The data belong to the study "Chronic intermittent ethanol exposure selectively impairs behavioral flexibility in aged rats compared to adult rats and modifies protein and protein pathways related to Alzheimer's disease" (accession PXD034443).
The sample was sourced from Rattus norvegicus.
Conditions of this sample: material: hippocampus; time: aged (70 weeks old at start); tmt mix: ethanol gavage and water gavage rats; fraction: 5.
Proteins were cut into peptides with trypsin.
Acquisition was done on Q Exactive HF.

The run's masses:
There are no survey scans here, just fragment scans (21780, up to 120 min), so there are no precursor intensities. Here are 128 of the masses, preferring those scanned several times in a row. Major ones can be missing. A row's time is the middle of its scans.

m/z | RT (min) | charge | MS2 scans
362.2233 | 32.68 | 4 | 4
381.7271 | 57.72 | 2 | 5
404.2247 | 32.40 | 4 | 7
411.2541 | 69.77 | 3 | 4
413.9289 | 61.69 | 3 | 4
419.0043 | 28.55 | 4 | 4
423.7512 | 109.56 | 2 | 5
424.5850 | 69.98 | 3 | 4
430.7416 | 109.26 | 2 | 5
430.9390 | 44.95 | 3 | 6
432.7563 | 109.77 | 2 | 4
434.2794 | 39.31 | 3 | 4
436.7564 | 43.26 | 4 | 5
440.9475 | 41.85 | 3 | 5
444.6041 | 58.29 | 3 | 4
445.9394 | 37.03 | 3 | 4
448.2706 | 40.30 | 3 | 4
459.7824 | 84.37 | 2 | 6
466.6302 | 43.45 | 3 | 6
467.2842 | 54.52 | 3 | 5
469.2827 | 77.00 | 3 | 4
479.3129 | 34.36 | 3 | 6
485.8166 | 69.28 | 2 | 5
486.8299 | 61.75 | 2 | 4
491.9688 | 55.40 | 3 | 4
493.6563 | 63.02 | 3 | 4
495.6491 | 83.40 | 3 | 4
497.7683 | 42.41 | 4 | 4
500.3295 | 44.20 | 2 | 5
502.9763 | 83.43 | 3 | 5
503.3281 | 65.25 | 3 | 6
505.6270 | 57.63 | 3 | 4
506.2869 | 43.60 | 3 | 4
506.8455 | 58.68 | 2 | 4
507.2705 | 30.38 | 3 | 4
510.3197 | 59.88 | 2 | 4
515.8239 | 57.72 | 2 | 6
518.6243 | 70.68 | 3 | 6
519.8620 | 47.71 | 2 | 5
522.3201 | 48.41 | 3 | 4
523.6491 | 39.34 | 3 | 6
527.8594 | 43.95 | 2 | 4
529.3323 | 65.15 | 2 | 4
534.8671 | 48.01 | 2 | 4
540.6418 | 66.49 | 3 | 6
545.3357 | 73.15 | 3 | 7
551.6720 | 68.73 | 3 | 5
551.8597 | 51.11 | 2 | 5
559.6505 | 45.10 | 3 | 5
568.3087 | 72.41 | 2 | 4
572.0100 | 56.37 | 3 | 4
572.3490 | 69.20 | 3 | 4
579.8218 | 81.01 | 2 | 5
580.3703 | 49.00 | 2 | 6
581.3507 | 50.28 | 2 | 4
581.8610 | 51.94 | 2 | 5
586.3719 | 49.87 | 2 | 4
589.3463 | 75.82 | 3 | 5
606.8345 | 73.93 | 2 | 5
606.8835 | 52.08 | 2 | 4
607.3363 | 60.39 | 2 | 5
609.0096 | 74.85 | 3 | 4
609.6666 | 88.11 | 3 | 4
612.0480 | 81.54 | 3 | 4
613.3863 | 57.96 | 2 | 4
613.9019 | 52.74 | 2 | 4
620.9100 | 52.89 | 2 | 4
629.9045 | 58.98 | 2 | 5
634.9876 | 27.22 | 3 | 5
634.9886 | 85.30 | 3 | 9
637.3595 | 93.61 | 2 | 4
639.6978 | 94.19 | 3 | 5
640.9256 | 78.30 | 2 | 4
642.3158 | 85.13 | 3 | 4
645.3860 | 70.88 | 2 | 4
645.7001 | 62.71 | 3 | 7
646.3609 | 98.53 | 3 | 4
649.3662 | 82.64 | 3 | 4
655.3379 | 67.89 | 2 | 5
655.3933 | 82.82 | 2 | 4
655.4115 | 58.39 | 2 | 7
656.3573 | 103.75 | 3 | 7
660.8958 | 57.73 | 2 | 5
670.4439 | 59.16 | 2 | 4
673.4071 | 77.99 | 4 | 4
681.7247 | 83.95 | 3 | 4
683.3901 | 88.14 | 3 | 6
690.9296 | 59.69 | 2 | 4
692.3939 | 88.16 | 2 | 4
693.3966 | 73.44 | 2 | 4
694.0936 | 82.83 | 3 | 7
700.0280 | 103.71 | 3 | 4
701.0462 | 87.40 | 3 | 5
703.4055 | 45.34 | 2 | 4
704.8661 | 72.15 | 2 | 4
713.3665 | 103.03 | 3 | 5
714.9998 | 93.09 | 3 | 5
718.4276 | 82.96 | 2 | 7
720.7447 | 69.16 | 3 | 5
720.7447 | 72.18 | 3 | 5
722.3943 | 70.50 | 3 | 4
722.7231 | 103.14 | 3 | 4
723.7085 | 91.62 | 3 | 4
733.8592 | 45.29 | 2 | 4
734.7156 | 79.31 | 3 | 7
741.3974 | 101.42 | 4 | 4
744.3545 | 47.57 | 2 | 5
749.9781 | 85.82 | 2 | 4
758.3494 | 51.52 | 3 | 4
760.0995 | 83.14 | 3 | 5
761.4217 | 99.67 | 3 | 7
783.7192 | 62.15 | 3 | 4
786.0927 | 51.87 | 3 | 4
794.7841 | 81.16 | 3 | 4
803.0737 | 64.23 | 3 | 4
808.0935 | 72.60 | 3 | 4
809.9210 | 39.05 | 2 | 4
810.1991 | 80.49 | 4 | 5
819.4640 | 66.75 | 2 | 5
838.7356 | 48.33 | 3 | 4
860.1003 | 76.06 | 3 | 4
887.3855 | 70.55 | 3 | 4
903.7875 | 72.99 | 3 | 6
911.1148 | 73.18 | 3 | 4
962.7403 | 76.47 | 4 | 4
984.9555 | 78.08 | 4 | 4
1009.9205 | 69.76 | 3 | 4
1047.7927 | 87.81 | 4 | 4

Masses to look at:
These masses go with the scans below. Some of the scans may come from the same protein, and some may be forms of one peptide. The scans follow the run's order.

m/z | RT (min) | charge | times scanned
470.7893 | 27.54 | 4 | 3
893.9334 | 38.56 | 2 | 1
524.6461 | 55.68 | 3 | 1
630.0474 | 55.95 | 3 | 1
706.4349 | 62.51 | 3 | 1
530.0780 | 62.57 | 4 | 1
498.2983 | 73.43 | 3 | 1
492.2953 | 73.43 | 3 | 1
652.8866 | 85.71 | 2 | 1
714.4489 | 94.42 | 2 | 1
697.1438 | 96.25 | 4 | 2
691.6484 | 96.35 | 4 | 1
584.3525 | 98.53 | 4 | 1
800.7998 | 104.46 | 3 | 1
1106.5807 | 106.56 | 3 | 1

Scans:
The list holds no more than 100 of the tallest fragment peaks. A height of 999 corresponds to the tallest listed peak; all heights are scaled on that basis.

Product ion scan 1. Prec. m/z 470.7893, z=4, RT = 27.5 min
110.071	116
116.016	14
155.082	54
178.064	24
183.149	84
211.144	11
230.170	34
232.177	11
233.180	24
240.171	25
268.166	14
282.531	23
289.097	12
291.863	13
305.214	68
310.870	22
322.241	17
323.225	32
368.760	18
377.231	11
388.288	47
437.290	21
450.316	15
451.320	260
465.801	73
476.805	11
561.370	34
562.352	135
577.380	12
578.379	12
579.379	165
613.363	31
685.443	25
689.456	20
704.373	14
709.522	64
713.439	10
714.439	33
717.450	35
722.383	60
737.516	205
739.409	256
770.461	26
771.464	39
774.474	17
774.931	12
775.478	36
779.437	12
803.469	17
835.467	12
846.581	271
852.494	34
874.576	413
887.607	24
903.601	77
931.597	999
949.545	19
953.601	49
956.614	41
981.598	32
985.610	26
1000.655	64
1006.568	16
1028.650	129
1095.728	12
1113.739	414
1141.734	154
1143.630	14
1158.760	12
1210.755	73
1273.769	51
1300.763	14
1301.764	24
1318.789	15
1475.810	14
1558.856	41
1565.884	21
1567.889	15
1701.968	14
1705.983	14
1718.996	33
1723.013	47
Fragment ions: 451.320 (y1) | 579.379 (y2) | 739.409 (y3) | 852.494 (y4) | 949.545 (y5) | 1006.568 (y6) | 1143.630 (y7) | 737.516 (b1) | 874.576 (b2) | 931.597 (b3) | 1028.650 (b4) | 1141.734 (b5) | 1301.764 (b6) | 561.370 (y2-H2O) | 562.352 (y2-NH3) | 722.383 (y3-NH3) | 835.467 (y4-NH3) | 709.522 (a1) | 846.581 (a2) | 903.601 (a3) | 1000.655 (a4) | 1113.739 (a5) | 1273.769 (a6) | 155.082 (internal GP) | 183.149 (internal PI-CO) | 211.144 (internal PI) | 268.166 (internal GPI) | 289.097 (internal C[Carbamidomethyl]Q) | 110.071 (imm H) | 305.214 (tag ion)
Best candidate: [TMTpro]-K[TMTpro]HGPIC[Carbamidomethyl]QK[TMTpro] (very strong, 99%)
Source protein: Zinc finger C2HC domain-containing protein 1A (Zc2hc1a, A0A8I6AU51)

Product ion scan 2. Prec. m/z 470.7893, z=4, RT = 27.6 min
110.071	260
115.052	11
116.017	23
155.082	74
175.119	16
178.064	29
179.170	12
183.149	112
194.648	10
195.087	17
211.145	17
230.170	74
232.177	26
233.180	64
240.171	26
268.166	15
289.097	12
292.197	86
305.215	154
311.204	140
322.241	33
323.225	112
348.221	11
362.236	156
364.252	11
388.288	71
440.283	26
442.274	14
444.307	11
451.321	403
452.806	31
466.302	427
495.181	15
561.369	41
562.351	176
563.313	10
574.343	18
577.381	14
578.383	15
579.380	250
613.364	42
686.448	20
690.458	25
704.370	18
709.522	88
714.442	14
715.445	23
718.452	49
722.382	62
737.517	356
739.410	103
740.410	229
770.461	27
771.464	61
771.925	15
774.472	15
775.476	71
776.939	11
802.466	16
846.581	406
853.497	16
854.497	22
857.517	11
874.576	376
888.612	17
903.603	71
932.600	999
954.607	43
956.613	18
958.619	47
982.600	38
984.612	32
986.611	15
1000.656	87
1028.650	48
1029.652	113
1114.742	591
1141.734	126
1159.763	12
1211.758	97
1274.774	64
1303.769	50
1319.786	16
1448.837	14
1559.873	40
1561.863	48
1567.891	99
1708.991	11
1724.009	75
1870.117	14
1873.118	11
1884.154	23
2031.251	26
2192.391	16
Same precursor as scan 1 and at about the same time. Recurring here: that scan's b1, b2, b4, b5, y1, y2 and y3.
Fragment ions: 451.321 (y1) | 579.380 (y2) | 739.410 (y3) | 737.517 (b1) | 874.576 (b2) | 292.197 (b2+++) | 466.302 (b3++) | 311.204 (b3+++) | 1028.650 (b4) | 1141.734 (b5) | 561.369 (y2-H2O) | 562.351 (y2-NH3) | 722.382 (y3-NH3) | 709.522 (a1) | 846.581 (a2) | 903.603 (a3) | 1000.656 (a4) | 155.082 (internal GP) | 183.149 (internal PI-CO) | 195.087 (internal HG) | 211.145 (internal PI) | 268.166 (internal GPI) | 289.097 (internal C[Carbamidomethyl]Q) | 110.071 (imm H) | 305.215 (tag ion)
Best candidate: [TMTpro]-K[TMTpro]HGPIC[Carbamidomethyl]QK[TMTpro] (very strong, 99%)
Source protein: Zinc finger C2HC domain-containing protein 1A (Zc2hc1a, A0A8I6AU51)

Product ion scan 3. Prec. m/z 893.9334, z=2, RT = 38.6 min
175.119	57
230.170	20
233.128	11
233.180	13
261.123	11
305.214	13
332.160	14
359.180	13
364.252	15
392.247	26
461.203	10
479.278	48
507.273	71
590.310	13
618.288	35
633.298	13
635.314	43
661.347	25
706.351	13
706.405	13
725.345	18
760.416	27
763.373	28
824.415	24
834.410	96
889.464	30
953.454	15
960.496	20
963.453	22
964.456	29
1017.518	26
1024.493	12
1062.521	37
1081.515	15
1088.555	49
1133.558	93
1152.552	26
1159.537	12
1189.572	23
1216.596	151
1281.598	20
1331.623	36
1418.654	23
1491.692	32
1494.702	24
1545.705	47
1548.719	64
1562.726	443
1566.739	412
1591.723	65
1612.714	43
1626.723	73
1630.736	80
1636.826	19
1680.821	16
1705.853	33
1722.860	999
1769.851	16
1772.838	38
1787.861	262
Fragment ions: 175.119 (y1) | 635.314 (y5) | 706.351 (y6) | 763.373 (y7) | 834.410 (y8) | 963.453 (y9) | 1062.521 (y10) | 1133.558 (y11) | 392.247 (b1) | 507.273 (b2) | 725.345 (b4) | 824.415 (b5) | 953.454 (b6) | 1024.493 (b7) | 1081.515 (b8) | 1152.552 (b9) | 618.288 (y5-NH3) | 1216.596 (y12-CH4SO) | 1331.623 (y13-CH4SO) | 590.310 (b3-CH4SO) | 661.347 (b4-CH4SO) | 760.416 (b5-CH4SO) | 889.464 (b6-CH4SO) | 960.496 (b7-CH4SO) | 1017.518 (b8-CH4SO) | 1088.555 (b9-CH4SO) | 364.252 (a1) | 479.278 (a2) | 305.214 (tag ion)
Best candidate: [TMTpro]-SDM[Oxidation]AVEAGAPYAER (very strong, 99%)
Source protein: Immunoglobulin superfamily member 8 (Igsf8, A0A8I6ANQ3)

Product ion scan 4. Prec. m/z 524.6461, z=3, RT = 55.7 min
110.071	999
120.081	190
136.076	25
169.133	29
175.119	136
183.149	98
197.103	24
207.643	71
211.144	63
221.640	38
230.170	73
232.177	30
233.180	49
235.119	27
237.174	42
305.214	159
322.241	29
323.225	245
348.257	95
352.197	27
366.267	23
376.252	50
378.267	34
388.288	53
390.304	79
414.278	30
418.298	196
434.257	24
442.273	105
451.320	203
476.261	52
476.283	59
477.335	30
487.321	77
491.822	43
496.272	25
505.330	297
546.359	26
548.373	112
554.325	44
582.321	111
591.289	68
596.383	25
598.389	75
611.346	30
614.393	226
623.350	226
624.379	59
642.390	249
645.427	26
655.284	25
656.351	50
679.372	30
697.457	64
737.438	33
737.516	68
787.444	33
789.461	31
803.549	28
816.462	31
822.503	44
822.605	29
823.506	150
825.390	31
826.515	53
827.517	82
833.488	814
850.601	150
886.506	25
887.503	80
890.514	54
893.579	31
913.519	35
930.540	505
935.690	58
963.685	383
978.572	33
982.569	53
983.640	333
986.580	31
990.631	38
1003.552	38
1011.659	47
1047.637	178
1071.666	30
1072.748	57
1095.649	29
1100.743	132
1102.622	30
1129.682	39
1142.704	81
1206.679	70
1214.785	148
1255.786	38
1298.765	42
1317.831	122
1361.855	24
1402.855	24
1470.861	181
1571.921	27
Fragment ions: 175.119 (y1) | 476.283 (y4) | 623.350 (y5) | 833.488 (y7) | 930.540 (y8) | 418.298 (b1) | 505.330 (b2) | 642.390 (b3) | 816.462 (y7-NH3) | 913.519 (y8-NH3) | 487.321 (b2-H2O) | 624.379 (b3-H2O) | 390.304 (a1) | 477.335 (a2) | 614.393 (a3) | 1571.921 (p) | 183.149 (internal PL-CO) | 211.144 (internal PL) | 235.119 (internal HP) | 110.071 (imm H) | 120.081 (imm F) | 305.214 (tag ion)
Best candidate: [TMTpro]-LSHPPLFTTVR (very strong, 99%)
Source protein: NOL1/NOP2/Sun domain family, member 6 (Predicted) (Nsun6, F7ENF9)

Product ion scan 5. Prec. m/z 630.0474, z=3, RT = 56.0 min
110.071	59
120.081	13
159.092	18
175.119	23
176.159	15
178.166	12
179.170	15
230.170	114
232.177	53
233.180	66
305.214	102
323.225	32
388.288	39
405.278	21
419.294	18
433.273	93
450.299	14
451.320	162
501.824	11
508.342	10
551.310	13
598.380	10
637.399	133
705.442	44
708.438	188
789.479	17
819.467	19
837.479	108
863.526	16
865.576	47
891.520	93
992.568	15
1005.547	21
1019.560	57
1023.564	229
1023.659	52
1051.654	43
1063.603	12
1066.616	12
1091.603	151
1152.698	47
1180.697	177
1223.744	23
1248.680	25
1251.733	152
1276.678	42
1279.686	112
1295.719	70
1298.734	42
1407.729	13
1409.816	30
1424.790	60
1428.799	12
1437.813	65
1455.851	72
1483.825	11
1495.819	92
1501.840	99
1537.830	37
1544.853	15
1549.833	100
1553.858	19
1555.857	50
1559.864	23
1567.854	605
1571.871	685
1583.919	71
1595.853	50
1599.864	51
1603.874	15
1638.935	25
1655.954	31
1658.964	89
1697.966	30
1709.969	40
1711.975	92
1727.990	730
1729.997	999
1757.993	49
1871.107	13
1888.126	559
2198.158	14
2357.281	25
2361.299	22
Fragment ions: 451.320 (y1) | 637.399 (y2) | 708.438 (y3) | 837.479 (y4) | 1023.564 (y5) | 1455.851 (y6) | 433.273 (b1) | 865.576 (b2) | 1051.654 (b3) | 1180.697 (b4) | 1251.733 (b5) | 1437.813 (b6) | 819.467 (y4-H2O) | 1005.547 (y5-H2O) | 405.278 (a1) | 1023.659 (a3) | 1152.698 (a4) | 1223.744 (a5) | 1409.816 (a6) | 1888.126 (p) | 159.092 (imm W) | 305.214 (tag ion)
Best candidate: [TMTpro]-QK[TMTpro]WEAWK[TMTpro] (very strong, 99%)
Source protein: Acyl-CoA-binding domain-containing protein 6 (Acbd6, Q5RJK8)

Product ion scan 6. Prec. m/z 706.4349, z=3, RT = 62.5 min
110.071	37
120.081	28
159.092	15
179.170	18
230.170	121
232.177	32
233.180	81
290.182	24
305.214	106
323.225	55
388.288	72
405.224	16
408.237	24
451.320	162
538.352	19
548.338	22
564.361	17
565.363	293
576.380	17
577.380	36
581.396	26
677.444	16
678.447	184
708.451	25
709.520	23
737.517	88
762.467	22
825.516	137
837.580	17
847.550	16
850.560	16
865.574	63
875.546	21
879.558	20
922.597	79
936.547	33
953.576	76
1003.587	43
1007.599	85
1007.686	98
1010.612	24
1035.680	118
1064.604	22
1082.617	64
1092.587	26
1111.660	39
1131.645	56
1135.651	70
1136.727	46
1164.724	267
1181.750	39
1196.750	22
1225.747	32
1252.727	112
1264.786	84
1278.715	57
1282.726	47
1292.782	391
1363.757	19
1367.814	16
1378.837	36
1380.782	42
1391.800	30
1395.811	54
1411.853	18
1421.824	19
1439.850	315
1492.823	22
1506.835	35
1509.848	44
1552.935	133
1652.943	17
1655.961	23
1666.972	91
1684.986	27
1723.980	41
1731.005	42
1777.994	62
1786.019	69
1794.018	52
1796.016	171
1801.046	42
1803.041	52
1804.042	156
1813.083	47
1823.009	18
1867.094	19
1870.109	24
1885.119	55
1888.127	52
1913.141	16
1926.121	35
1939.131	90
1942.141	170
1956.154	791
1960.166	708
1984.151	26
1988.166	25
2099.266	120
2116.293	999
Fragment ions: 451.320 (y1) | 565.363 (y2) | 678.447 (y3) | 825.516 (y4) | 953.576 (y5) | 1082.617 (y6) | 1252.727 (y8) | 1380.782 (y9) | 737.517 (b1) | 865.574 (b2) | 922.597 (b3) | 1035.680 (b4) | 1164.724 (b5) | 1292.782 (b6) | 1439.850 (b7) | 1552.935 (b8) | 1666.972 (b9) | 548.338 (y2-NH3) | 936.547 (y5-NH3) | 1064.604 (y6-H2O) | 1363.757 (y9-NH3) | 709.520 (a1) | 837.580 (a2) | 1007.686 (a4) | 1136.727 (a5) | 1264.786 (a6) | 1411.853 (a7) | 120.081 (imm F) | 305.214 (tag ion)
Best candidate: [TMTpro]-K[TMTpro]QGLEQFINK[TMTpro] (very strong, 99%)
Source protein: Sorting nexin-3 (Snx3, Q5U211)

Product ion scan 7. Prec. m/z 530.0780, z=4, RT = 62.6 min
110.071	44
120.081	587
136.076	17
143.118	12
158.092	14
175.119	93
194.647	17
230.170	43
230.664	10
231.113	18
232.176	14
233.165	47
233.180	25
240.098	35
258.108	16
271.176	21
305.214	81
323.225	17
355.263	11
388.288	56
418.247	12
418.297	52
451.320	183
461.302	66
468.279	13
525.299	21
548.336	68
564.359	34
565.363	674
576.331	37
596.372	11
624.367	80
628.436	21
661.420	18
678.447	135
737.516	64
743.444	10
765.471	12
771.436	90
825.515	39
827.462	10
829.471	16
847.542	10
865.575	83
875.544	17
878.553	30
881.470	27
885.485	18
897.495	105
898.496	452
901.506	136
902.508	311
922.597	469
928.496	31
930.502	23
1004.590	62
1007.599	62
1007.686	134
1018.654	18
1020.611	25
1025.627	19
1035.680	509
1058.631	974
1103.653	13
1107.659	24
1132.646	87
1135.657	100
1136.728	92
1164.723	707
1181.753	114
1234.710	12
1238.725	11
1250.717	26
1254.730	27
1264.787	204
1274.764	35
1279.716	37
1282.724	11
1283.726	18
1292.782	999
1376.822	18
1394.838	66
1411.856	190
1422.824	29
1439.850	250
The same neutral mass as scan 6, at another charge and at about the same time. Shared peaks include that scan's b4, b5, b6, b7, y1, y2, y3 and y4.
Fragment ions: 451.320 (y1) | 565.363 (y2) | 678.447 (y3) | 825.515 (y4) | 737.516 (b1) | 865.575 (b2) | 922.597 (b3) | 1035.680 (b4) | 1164.723 (b5) | 1292.782 (b6) | 1439.850 (b7) | 548.336 (y2-NH3) | 661.420 (y3-NH3) | 1234.710 (y8-H2O) | 1018.654 (b4-NH3) | 1274.764 (b6-H2O) | 1422.824 (b7-NH3) | 1007.686 (a4) | 1136.728 (a5) | 1264.787 (a6) | 1411.856 (a7) | 240.098 (internal EQ-H2O) | 258.108 (internal EQ) | 120.081 (imm F) | 305.214 (tag ion)
Best candidate: [TMTpro]-K[TMTpro]QGLEQFINK[TMTpro] (very strong, 99%)
Source protein: Sorting nexin-3 (Snx3, Q5U211)

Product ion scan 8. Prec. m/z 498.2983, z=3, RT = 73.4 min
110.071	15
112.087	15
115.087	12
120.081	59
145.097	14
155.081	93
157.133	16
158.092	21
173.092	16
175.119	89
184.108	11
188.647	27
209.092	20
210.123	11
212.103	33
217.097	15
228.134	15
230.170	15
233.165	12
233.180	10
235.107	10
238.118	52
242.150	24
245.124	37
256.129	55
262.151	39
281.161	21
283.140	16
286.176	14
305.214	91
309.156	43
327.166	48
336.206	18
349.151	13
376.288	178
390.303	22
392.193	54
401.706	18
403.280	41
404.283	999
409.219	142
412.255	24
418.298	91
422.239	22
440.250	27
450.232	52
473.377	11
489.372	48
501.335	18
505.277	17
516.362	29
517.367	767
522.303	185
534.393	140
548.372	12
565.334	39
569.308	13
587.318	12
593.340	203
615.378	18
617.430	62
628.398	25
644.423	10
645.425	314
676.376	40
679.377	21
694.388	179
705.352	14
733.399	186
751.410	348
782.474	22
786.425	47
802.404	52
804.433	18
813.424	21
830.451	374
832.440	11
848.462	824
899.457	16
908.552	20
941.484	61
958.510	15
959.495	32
Fragment ions: 175.119 (y1) | 262.151 (y2) | 409.219 (y3) | 522.303 (y4) | 593.340 (y5) | 694.388 (y6) | 751.410 (y7) | 848.462 (y8) | 404.283 (b1) | 517.367 (b2) | 645.425 (b3) | 158.092 (y1-NH3) | 245.124 (y2-NH3) | 392.193 (y3-NH3) | 505.277 (y4-NH3) | 676.376 (y6-H2O) | 733.399 (y7-H2O) | 830.451 (y8-H2O) | 958.510 (y9-H2O) | 959.495 (y9-NH3) | 628.398 (b3-NH3) | 782.474 (b5-NH3) | 376.288 (a1) | 489.372 (a2) | 617.430 (a3) | 145.097 (internal TA-CO) | 155.081 (internal PG) | 173.092 (internal TA) | 217.097 (internal FS-H2O) | 235.107 (internal FS) | 238.118 (internal PGT-H2O) | 242.150 (internal LQ) | 256.129 (internal PGT) | 283.140 (internal QPG) | 286.176 (internal TAL) | 327.166 (internal PGTA) | 440.250 (internal PGTAL) | 587.318 (internal PGTALF) | 112.087 (imm R-NH3) | 120.081 (imm F) | 305.214 (tag ion)
Best candidate: [TMTpro]-VLQPGTALFSR (very strong, 99%)
Source protein: Guanine nucleotide exchange factor MSS4 (Rabif, Q08326)

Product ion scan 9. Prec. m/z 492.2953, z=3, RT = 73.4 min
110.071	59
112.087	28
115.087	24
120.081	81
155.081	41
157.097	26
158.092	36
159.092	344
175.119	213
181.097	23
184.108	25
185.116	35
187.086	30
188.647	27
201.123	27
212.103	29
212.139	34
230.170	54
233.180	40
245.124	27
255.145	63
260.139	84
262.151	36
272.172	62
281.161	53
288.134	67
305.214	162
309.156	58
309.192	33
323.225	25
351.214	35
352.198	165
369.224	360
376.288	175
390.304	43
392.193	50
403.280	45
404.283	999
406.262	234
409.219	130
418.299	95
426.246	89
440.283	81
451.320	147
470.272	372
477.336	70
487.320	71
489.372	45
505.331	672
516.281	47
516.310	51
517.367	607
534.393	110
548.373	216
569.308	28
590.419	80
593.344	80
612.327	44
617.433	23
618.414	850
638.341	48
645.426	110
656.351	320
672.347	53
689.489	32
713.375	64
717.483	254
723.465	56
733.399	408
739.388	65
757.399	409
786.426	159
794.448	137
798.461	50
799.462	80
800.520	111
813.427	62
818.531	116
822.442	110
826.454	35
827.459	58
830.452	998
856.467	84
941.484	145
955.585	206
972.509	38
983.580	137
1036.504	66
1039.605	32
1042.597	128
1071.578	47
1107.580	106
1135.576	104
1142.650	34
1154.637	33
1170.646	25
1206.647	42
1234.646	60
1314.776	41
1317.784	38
Relative to scan 8, the neutral mass is about 18.01 Da lighter. Shared peaks include scan 8's b1, b2, b3, y1, y2, y3 and y5. Shifted by that mass: scan 8's y7 to 733.399, y8 to 830.452.
Fragment ions: 175.119 (y1) | 262.151 (y2) | 409.219 (y3) | 593.344 (y5) | 733.399 (y7) | 830.452 (y8) | 404.283 (b1) | 517.367 (b2) | 645.426 (b3) | 158.092 (y1-NH3) | 245.124 (y2-NH3) | 392.193 (y3-NH3) | 813.427 (y8-NH3) | 941.484 (y9-NH3) | 376.288 (a1) | 489.372 (a2) | 617.433 (a3) | 212.103 (internal GT[Dehydrated]A) | 309.156 (internal PGT[Dehydrated]A) | 569.308 (internal PGT[Dehydrated]ALF) | 112.087 (imm R-NH3) | 120.081 (imm F) | 305.214 (tag ion)
Best candidate: [TMTpro]-VLQPGT[Dehydrated]ALFSR (strong, 85%)
Source protein: Guanine nucleotide exchange factor MSS4 (Rabif, Q08326)
Likely also present: [TMTpro]-TVLVTWTPPR/3 at m/z 491.96, with 272.172 (y2) | 369.224 (y3) | 470.272 (y4) | 505.331 (b2) | 618.414 (b3) | 656.351 (y5) | 717.483 (b4) | 757.399 (y6) | 818.531 (b5) | 856.467 (y7)

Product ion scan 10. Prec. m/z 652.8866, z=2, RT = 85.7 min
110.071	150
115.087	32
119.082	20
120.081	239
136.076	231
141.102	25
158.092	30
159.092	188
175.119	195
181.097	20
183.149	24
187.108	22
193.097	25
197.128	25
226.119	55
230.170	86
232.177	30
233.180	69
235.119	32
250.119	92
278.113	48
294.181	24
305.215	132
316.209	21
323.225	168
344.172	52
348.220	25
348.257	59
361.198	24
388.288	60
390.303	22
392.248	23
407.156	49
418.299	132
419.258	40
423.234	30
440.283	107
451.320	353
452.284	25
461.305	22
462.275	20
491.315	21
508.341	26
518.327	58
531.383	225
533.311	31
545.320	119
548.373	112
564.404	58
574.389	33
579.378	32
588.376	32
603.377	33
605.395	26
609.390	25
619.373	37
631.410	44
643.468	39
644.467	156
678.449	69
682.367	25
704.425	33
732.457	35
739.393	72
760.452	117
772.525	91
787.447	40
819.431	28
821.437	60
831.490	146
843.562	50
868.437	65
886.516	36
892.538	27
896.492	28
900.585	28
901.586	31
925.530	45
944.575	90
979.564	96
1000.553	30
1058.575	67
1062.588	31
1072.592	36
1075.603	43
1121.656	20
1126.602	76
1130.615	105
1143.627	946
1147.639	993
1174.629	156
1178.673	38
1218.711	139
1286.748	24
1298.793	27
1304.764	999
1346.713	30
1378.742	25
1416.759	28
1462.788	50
Fragment ions: 175.119 (y1) | 361.198 (y2) | 545.320 (y4) | 787.447 (y6) | 886.516 (y7) | 419.258 (b1) | 518.327 (b2) | 631.410 (b3) | 760.452 (b4) | 831.490 (b5) | 944.575 (b6) | 158.092 (y1-NH3) | 344.172 (y2-NH3) | 732.457 (a4) | 1304.764 (p) | 159.092 (imm W) | 305.215 (tag ion)
Best candidate: [TMTpro]-NVLEALWR (strong, 90%)
Source protein: Solute carrier family 25 member 28 (Slc25a28, G3V865)

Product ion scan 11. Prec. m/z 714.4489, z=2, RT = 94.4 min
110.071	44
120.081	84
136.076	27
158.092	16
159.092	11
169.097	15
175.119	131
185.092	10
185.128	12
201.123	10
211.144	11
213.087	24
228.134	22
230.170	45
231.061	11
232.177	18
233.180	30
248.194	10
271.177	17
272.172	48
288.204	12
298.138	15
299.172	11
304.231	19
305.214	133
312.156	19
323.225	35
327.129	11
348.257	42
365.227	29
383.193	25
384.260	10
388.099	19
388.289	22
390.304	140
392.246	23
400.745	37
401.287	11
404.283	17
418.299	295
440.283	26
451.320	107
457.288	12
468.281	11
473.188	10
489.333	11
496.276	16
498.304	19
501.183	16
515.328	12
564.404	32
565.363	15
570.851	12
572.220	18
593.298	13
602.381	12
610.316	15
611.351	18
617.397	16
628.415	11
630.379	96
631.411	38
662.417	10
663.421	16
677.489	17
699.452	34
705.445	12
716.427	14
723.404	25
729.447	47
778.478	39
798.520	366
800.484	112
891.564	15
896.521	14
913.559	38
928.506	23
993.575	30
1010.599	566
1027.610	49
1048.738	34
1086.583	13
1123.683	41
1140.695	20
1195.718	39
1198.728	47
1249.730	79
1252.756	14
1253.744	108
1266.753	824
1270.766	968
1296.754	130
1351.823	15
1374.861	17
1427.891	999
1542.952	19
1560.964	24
Fragment ions: 175.119 (y1) | 288.204 (y2) | 401.287 (y3) | 515.328 (y4) | 628.415 (y5) | 699.452 (y6) | 798.520 (y7) | 1010.599 (y9) | 418.299 (b1) | 630.379 (b3) | 729.447 (b4) | 800.484 (b5) | 913.559 (b6) | 1027.610 (b7) | 1140.695 (b8) | 158.092 (y1-NH3) | 271.177 (y2-NH3) | 384.260 (y3-NH3) | 498.304 (y4-NH3) | 896.521 (y8-NH3) | 993.575 (y9-NH3) | 390.304 (a1) | 602.381 (a3) | 705.445 (p-H2O++) | 1427.891 (p) | 299.172 (internal ALN) | 312.156 (internal PDV) | 383.193 (internal PDVA) | 496.276 (internal PDVAL) | 610.316 (internal PDVALN) | 305.214 (tag ion)
Best candidate: [TMTpro]-LPDVALNLLR (very strong, 99%)
Source protein: Myb-binding protein 1A (Mybbp1a, O35821)

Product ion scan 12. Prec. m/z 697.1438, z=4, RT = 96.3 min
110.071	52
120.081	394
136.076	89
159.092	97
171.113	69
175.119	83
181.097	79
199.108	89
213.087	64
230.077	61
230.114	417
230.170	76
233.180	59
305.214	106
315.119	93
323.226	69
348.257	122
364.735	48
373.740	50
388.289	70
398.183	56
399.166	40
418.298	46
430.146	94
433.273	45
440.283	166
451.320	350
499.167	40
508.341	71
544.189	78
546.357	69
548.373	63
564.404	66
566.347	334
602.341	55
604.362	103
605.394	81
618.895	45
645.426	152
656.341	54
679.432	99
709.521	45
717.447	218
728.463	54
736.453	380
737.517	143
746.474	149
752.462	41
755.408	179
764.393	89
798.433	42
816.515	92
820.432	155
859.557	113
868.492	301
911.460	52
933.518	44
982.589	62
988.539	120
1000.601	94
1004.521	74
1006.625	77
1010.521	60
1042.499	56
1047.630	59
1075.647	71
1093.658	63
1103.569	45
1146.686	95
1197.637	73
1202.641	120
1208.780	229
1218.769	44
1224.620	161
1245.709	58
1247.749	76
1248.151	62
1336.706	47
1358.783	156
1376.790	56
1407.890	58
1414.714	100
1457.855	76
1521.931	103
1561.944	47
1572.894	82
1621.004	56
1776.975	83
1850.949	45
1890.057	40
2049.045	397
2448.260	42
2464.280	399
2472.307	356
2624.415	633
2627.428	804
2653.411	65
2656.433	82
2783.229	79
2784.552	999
Fragment ions: 175.119 (y1) | 602.341 (y5) | 988.539 (y8) | 1103.569 (y9) | 1202.641 (y10) | 1850.949 (y16) | 2049.045 (y18) | 737.517 (b1) | 618.895 (b6++) | 1218.769 (b6-H2O) | 709.521 (a1) | 159.092 (imm W) | 305.214 (tag ion)
Best candidate: [TMTpro]-K[TMTpro]PTVTTIPDVDC[Carbamidomethyl]LLWAIGR + a sodium ion in place of a proton (+21.982 Da) (site open) (weak, 40%)
Source protein: Glutathione reductase (Gsr, P70619), if the peptide is right

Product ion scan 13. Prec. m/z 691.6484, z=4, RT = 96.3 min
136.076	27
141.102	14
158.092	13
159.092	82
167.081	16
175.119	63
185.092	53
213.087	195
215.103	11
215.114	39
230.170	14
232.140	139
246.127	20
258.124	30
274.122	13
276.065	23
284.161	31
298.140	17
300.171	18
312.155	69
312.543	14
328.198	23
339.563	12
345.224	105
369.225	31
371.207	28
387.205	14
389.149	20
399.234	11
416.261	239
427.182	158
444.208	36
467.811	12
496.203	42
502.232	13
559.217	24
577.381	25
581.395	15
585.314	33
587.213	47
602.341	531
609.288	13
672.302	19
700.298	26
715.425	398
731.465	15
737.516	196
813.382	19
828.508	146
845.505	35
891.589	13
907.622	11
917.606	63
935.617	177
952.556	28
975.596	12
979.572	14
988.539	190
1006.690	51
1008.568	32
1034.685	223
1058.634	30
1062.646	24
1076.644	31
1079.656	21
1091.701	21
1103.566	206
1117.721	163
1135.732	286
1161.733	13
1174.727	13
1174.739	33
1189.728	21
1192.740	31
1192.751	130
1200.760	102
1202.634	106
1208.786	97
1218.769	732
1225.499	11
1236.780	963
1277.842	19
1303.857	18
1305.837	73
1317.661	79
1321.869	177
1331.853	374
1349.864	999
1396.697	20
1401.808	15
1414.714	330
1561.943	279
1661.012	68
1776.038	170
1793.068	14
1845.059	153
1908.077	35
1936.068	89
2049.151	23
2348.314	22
Fragment ions: 175.119 (y1) | 232.140 (y2) | 345.224 (y3) | 416.261 (y4) | 602.341 (y5) | 715.425 (y6) | 828.508 (y7) | 988.539 (y8) | 1103.566 (y9) | 1202.634 (y10) | 1317.661 (y11) | 1414.714 (y12) | 737.516 (b1) | 935.617 (b3) | 1034.685 (b4) | 1135.732 (b5) | 1236.780 (b6) | 1349.864 (b7) | 1561.943 (b9) | 1661.012 (b10) | 1776.038 (b11) | 1936.068 (b12) | 2049.151 (b13) | 2348.314 (b15) | 158.092 (y1-NH3) | 215.114 (y2-NH3) | 328.198 (y3-NH3) | 399.234 (y4-NH3) | 585.314 (y5-NH3) | 1396.697 (y12-H2O) | 917.606 (b3-H2O) | 1117.721 (b5-H2O) | 1218.769 (b6-H2O) | 1331.853 (b7-H2O) | 907.622 (a3) | 1006.690 (a4) | 1208.786 (a6) | 1321.869 (a7) | 1908.077 (a12) | 185.092 (internal PD-CO) | 213.087 (internal PD) | 215.103 (internal DV) | 246.127 (internal C[Carbamidomethyl]L-CO) | 258.124 (internal WA) | 274.122 (internal C[Carbamidomethyl]L) | 276.065 (internal DC[Carbamidomethyl]) | 300.171 (internal LW) | 312.155 (internal PDV) | 371.207 (internal LWA) | 387.205 (internal C[Carbamidomethyl]LL) | 389.149 (internal DC[Carbamidomethyl]L) | 427.182 (internal PDVD) | 502.232 (internal DC[Carbamidomethyl]LL) | 587.213 (internal PDVDC[Carbamidomethyl]) | 700.298 (internal PDVDC[Carbamidomethyl]L) | 159.092 (imm W)
Best candidate: [TMTpro]-K[TMTpro]PTVTTIPDVDC[Carbamidomethyl]LLWAIGR (very strong, 99%)
Source protein: Glutathione reductase (Gsr, P70619)

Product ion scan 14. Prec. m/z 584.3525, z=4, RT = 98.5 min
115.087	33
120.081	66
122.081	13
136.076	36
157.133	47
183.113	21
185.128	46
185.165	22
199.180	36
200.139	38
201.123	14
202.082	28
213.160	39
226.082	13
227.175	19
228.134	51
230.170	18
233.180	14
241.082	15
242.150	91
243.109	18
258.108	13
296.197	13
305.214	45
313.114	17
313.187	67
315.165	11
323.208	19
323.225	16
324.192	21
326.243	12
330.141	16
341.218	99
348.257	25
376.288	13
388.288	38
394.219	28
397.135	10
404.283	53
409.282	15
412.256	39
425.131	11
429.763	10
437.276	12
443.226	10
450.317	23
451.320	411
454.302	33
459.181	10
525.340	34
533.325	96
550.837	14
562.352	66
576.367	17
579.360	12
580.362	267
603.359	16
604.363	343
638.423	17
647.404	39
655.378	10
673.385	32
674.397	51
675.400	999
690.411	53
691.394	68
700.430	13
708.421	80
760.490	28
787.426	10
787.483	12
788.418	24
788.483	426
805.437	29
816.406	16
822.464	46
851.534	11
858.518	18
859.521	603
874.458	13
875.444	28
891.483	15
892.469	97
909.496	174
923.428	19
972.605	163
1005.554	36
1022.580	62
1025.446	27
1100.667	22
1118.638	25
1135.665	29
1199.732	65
Fragment ions: 451.320 (y1) | 580.362 (y2) | 708.421 (y3) | 822.464 (y4) | 909.496 (y5) | 1022.580 (y6) | 1135.665 (y7) | 404.283 (b1) | 533.325 (b2) | 604.363 (b3) | 675.400 (b4) | 788.483 (b5) | 859.521 (b6) | 972.605 (b7) | 1100.667 (b8) | 1199.732 (b9) | 562.352 (y2-H2O) | 690.411 (y3-H2O) | 691.394 (y3-NH3) | 805.437 (y4-NH3) | 891.483 (y5-H2O) | 892.469 (y5-NH3) | 1005.554 (y6-NH3) | 1118.638 (y7-NH3) | 673.385 (y9-NH3++) | 376.288 (a1) | 576.367 (a3) | 647.404 (a4) | 760.490 (a5) | 157.133 (internal AI-CO) | 183.113 (internal IS-H2O) | 185.128 (internal AI) | 185.165 (internal VL-CO) | 199.180 (internal LI-CO) | 200.139 (internal QV-CO) | 201.123 (internal IS) | 202.082 (internal SN) | 213.160 (internal VL) | 227.175 (internal LI) | 228.134 (internal QV) | 242.150 (internal LQ) | 243.109 (internal NQ) | 258.108 (internal QE) | 313.187 (internal ALQ) | 315.165 (internal ISN) | 326.243 (internal VLI) | 330.141 (internal SNQ) | 341.218 (internal LQV) | 412.256 (internal ALQV) | 443.226 (internal ISNQ) | 454.302 (internal LQVL) | 459.181 (internal SNQE) | 305.214 (tag ion)
Best candidate: [TMTpro]-VEAAIALQVLISNQEK[TMTpro] (very strong, 99%)
Source protein: Importin 7 (Predicted), isoform CRA_c (Ipo7, A6I801)

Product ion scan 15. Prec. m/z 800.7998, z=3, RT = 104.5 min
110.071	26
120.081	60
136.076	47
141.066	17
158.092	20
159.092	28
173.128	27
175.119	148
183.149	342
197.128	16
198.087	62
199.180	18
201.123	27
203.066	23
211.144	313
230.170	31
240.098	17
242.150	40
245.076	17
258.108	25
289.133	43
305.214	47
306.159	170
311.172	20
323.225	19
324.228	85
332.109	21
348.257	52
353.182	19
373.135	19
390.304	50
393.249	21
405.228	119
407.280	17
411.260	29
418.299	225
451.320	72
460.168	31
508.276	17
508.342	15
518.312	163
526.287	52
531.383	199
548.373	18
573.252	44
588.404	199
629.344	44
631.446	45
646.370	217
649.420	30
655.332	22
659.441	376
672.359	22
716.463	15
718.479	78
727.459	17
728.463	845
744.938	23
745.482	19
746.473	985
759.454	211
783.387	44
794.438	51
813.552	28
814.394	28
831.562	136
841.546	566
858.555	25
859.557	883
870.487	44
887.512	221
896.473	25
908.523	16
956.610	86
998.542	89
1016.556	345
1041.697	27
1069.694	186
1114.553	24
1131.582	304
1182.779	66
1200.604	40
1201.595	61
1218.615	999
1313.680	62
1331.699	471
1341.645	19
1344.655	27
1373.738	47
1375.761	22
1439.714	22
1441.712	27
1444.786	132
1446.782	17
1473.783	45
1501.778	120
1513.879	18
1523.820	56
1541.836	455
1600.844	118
Fragment ions: 175.119 (y1) | 306.159 (y2) | 405.228 (y3) | 518.312 (y4) | 646.370 (y5) | 759.454 (y6) | 887.512 (y7) | 1016.556 (y8) | 1131.582 (y9) | 1218.615 (y10) | 1331.699 (y11) | 1444.786 (y12) | 1541.836 (y13) | 418.299 (b1) | 531.383 (b2) | 588.404 (b3) | 659.441 (b4) | 746.473 (b5) | 859.557 (b6) | 956.610 (b7) | 1069.694 (b8) | 1182.779 (b9) | 1513.879 (b12) | 158.092 (y1-NH3) | 289.133 (y2-NH3) | 629.344 (y5-NH3) | 870.487 (y7-NH3) | 998.542 (y8-H2O) | 1114.553 (y9-NH3) | 1200.604 (y10-H2O) | 1201.595 (y10-NH3) | 1313.680 (y11-H2O) | 1523.820 (y13-H2O) | 728.463 (b5-H2O) | 841.546 (b6-H2O) | 390.304 (a1) | 631.446 (a4) | 718.479 (a5) | 831.562 (a6) | 1041.697 (a8) | 173.128 (internal SL-CO) | 183.149 (internal LP-CO) | 201.123 (internal SL) | 203.066 (internal SD) | 211.144 (internal LP) | 240.098 (internal EQ-H2O) | 242.150 (internal QL) | 245.076 (internal DE) | 258.108 (internal EQ) | 324.228 (internal LPL) | 332.109 (internal SDE) | 373.135 (internal DEQ) | 411.260 (internal SLPL) | 460.168 (internal SDEQ) | 526.287 (internal PLLSD) | 655.332 (internal PLLSDE) | 305.214 (tag ion)
Best candidate: [TMTpro]-LLGASLPLLSDEQLQLVMR (very strong, 99%)
Source protein: Myb-binding protein 1A (Mybbp1a, O35821)

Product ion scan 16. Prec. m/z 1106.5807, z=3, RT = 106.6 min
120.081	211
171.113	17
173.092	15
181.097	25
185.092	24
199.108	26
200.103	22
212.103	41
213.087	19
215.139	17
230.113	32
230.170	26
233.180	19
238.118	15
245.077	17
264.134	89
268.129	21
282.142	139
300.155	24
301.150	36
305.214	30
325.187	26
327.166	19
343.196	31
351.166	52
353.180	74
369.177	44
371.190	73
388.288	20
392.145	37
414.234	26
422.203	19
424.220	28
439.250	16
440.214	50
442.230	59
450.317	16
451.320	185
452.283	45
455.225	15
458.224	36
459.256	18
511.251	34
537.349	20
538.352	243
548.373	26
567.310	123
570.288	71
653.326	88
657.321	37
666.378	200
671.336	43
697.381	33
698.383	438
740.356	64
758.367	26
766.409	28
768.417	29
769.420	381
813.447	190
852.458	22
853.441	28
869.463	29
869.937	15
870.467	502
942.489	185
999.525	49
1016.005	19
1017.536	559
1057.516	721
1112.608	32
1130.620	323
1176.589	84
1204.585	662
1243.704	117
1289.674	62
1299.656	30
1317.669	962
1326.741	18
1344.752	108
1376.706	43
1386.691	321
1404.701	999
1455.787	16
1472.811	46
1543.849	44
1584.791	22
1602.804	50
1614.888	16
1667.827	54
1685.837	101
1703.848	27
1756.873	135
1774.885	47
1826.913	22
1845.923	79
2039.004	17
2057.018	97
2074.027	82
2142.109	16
Fragment ions: 451.320 (y1) | 538.352 (y2) | 698.383 (y3) | 769.420 (y4) | 870.467 (y5) | 1017.536 (y6) | 1130.620 (y7) | 1243.704 (y8) | 1344.752 (y9) | 1472.811 (y10) | 1543.849 (y11) | 1614.888 (y12) | 452.283 (b1) | 567.310 (b2) | 666.378 (b3) | 813.447 (b4) | 942.489 (b5) | 1057.516 (b6) | 1204.585 (b7) | 1317.669 (b8) | 1404.701 (b9) | 1602.804 (b11) | 1703.848 (b12) | 1774.885 (b13) | 1845.923 (b14) | 852.458 (y5-H2O) | 853.441 (y5-NH3) | 999.525 (y6-H2O) | 1112.608 (y7-H2O) | 1326.741 (y9-H2O) | 1455.787 (y10-NH3) | 1299.656 (b8-H2O) | 1386.691 (b9-H2O) | 1584.791 (b11-H2O) | 1685.837 (b12-H2O) | 1756.873 (b13-H2O) | 2057.018 (b16-H2O) | 1176.589 (a7) | 1289.674 (a8) | 1376.706 (a9) | 171.113 (internal PT-CO) | 173.092 (internal TA) | 181.097 (internal PT-H2O) | 185.092 (internal SP) | 199.108 (internal PT) | 200.103 (internal AQ) | 212.103 (internal QT-H2O) | 215.139 (internal TL) | 230.113 (internal QT) | 245.077 (internal ED) | 282.142 (internal PTT-H2O) | 300.155 (internal PTT) | 301.150 (internal AQT) | 325.187 (internal QTL-H2O) | 343.196 (internal QTL) | 371.190 (internal PTTA) | 392.145 (internal FED) | 414.234 (internal AQTL) | 442.230 (internal PTTAA) | 570.288 (internal PTTAAQ) | 120.081 (imm F) | 305.214 (tag ion)
Best candidate: [TMTpro]-FDVFEDFISPTTAAQTLLFTAC[Carbamidomethyl]SK[TMTpro] (very strong, 99%)
Source protein: Importin 7 (Predicted), isoform CRA_c (Ipo7, A6I801)

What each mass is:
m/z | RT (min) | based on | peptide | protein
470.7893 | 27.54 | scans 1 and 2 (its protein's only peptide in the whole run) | [TMTpro]-K[TMTpro]HGPIC[Carbamidomethyl]QK[TMTpro] | Zc2hc1a (rests on one peptide)
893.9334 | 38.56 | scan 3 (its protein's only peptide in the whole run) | [TMTpro]-SDM[Oxidation]AVEAGAPYAER | Igsf8 (rests on one peptide)
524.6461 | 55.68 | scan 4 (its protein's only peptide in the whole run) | [TMTpro]-LSHPPLFTTVR | Nsun6 (rests on one peptide)
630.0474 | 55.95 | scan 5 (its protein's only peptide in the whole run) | [TMTpro]-QK[TMTpro]WEAWK[TMTpro] | Acbd6 (rests on one peptide)
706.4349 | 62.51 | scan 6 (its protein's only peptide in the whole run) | [TMTpro]-K[TMTpro]QGLEQFINK[TMTpro] | Snx3 (rests on one peptide)
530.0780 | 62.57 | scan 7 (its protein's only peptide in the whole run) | [TMTpro]-K[TMTpro]QGLEQFINK[TMTpro] | Snx3 (rests on one peptide)
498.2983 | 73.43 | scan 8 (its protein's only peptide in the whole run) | [TMTpro]-VLQPGTALFSR | Rabif (rests on one peptide)
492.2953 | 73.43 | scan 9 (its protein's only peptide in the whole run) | [TMTpro]-VLQPGT[Dehydrated]ALFSR | Rabif (rests on one peptide)
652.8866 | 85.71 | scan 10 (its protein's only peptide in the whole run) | [TMTpro]-NVLEALWR | Slc25a28 (rests on one peptide)
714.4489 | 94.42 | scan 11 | [TMTpro]-LPDVALNLLR | Mybbp1a
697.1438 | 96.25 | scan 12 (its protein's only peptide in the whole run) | [TMTpro]-K[TMTpro]PTVTTIPDVDC[Carbamidomethyl]LLWAIGR + a sodium ion in place of a proton (+21.982 Da) (site open) (only a guess) | Gsr, if the peptide is right (rests on one peptide)
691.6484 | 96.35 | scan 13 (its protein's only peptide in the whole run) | [TMTpro]-K[TMTpro]PTVTTIPDVDC[Carbamidomethyl]LLWAIGR | Gsr (rests on one peptide)
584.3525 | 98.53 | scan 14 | [TMTpro]-VEAAIALQVLISNQEK[TMTpro] | Ipo7
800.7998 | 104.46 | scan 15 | [TMTpro]-LLGASLPLLSDEQLQLVMR | Mybbp1a
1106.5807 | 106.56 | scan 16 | [TMTpro]-FDVFEDFISPTTAAQTLLFTAC[Carbamidomethyl]SK[TMTpro] | Ipo7

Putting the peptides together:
- Scans 11 and 15: 2 peptides of Myb-binding protein 1A (Mybbp1a, O35821). These scans cover residues 262-271 and 306-324 of its 1344 residues.
- Scans 14 and 16: 2 peptides of Importin 7 (Predicted), isoform CRA_c (Ipo7, A6I801). These scans cover residues 380-403 and 515-530 of its 1038 residues.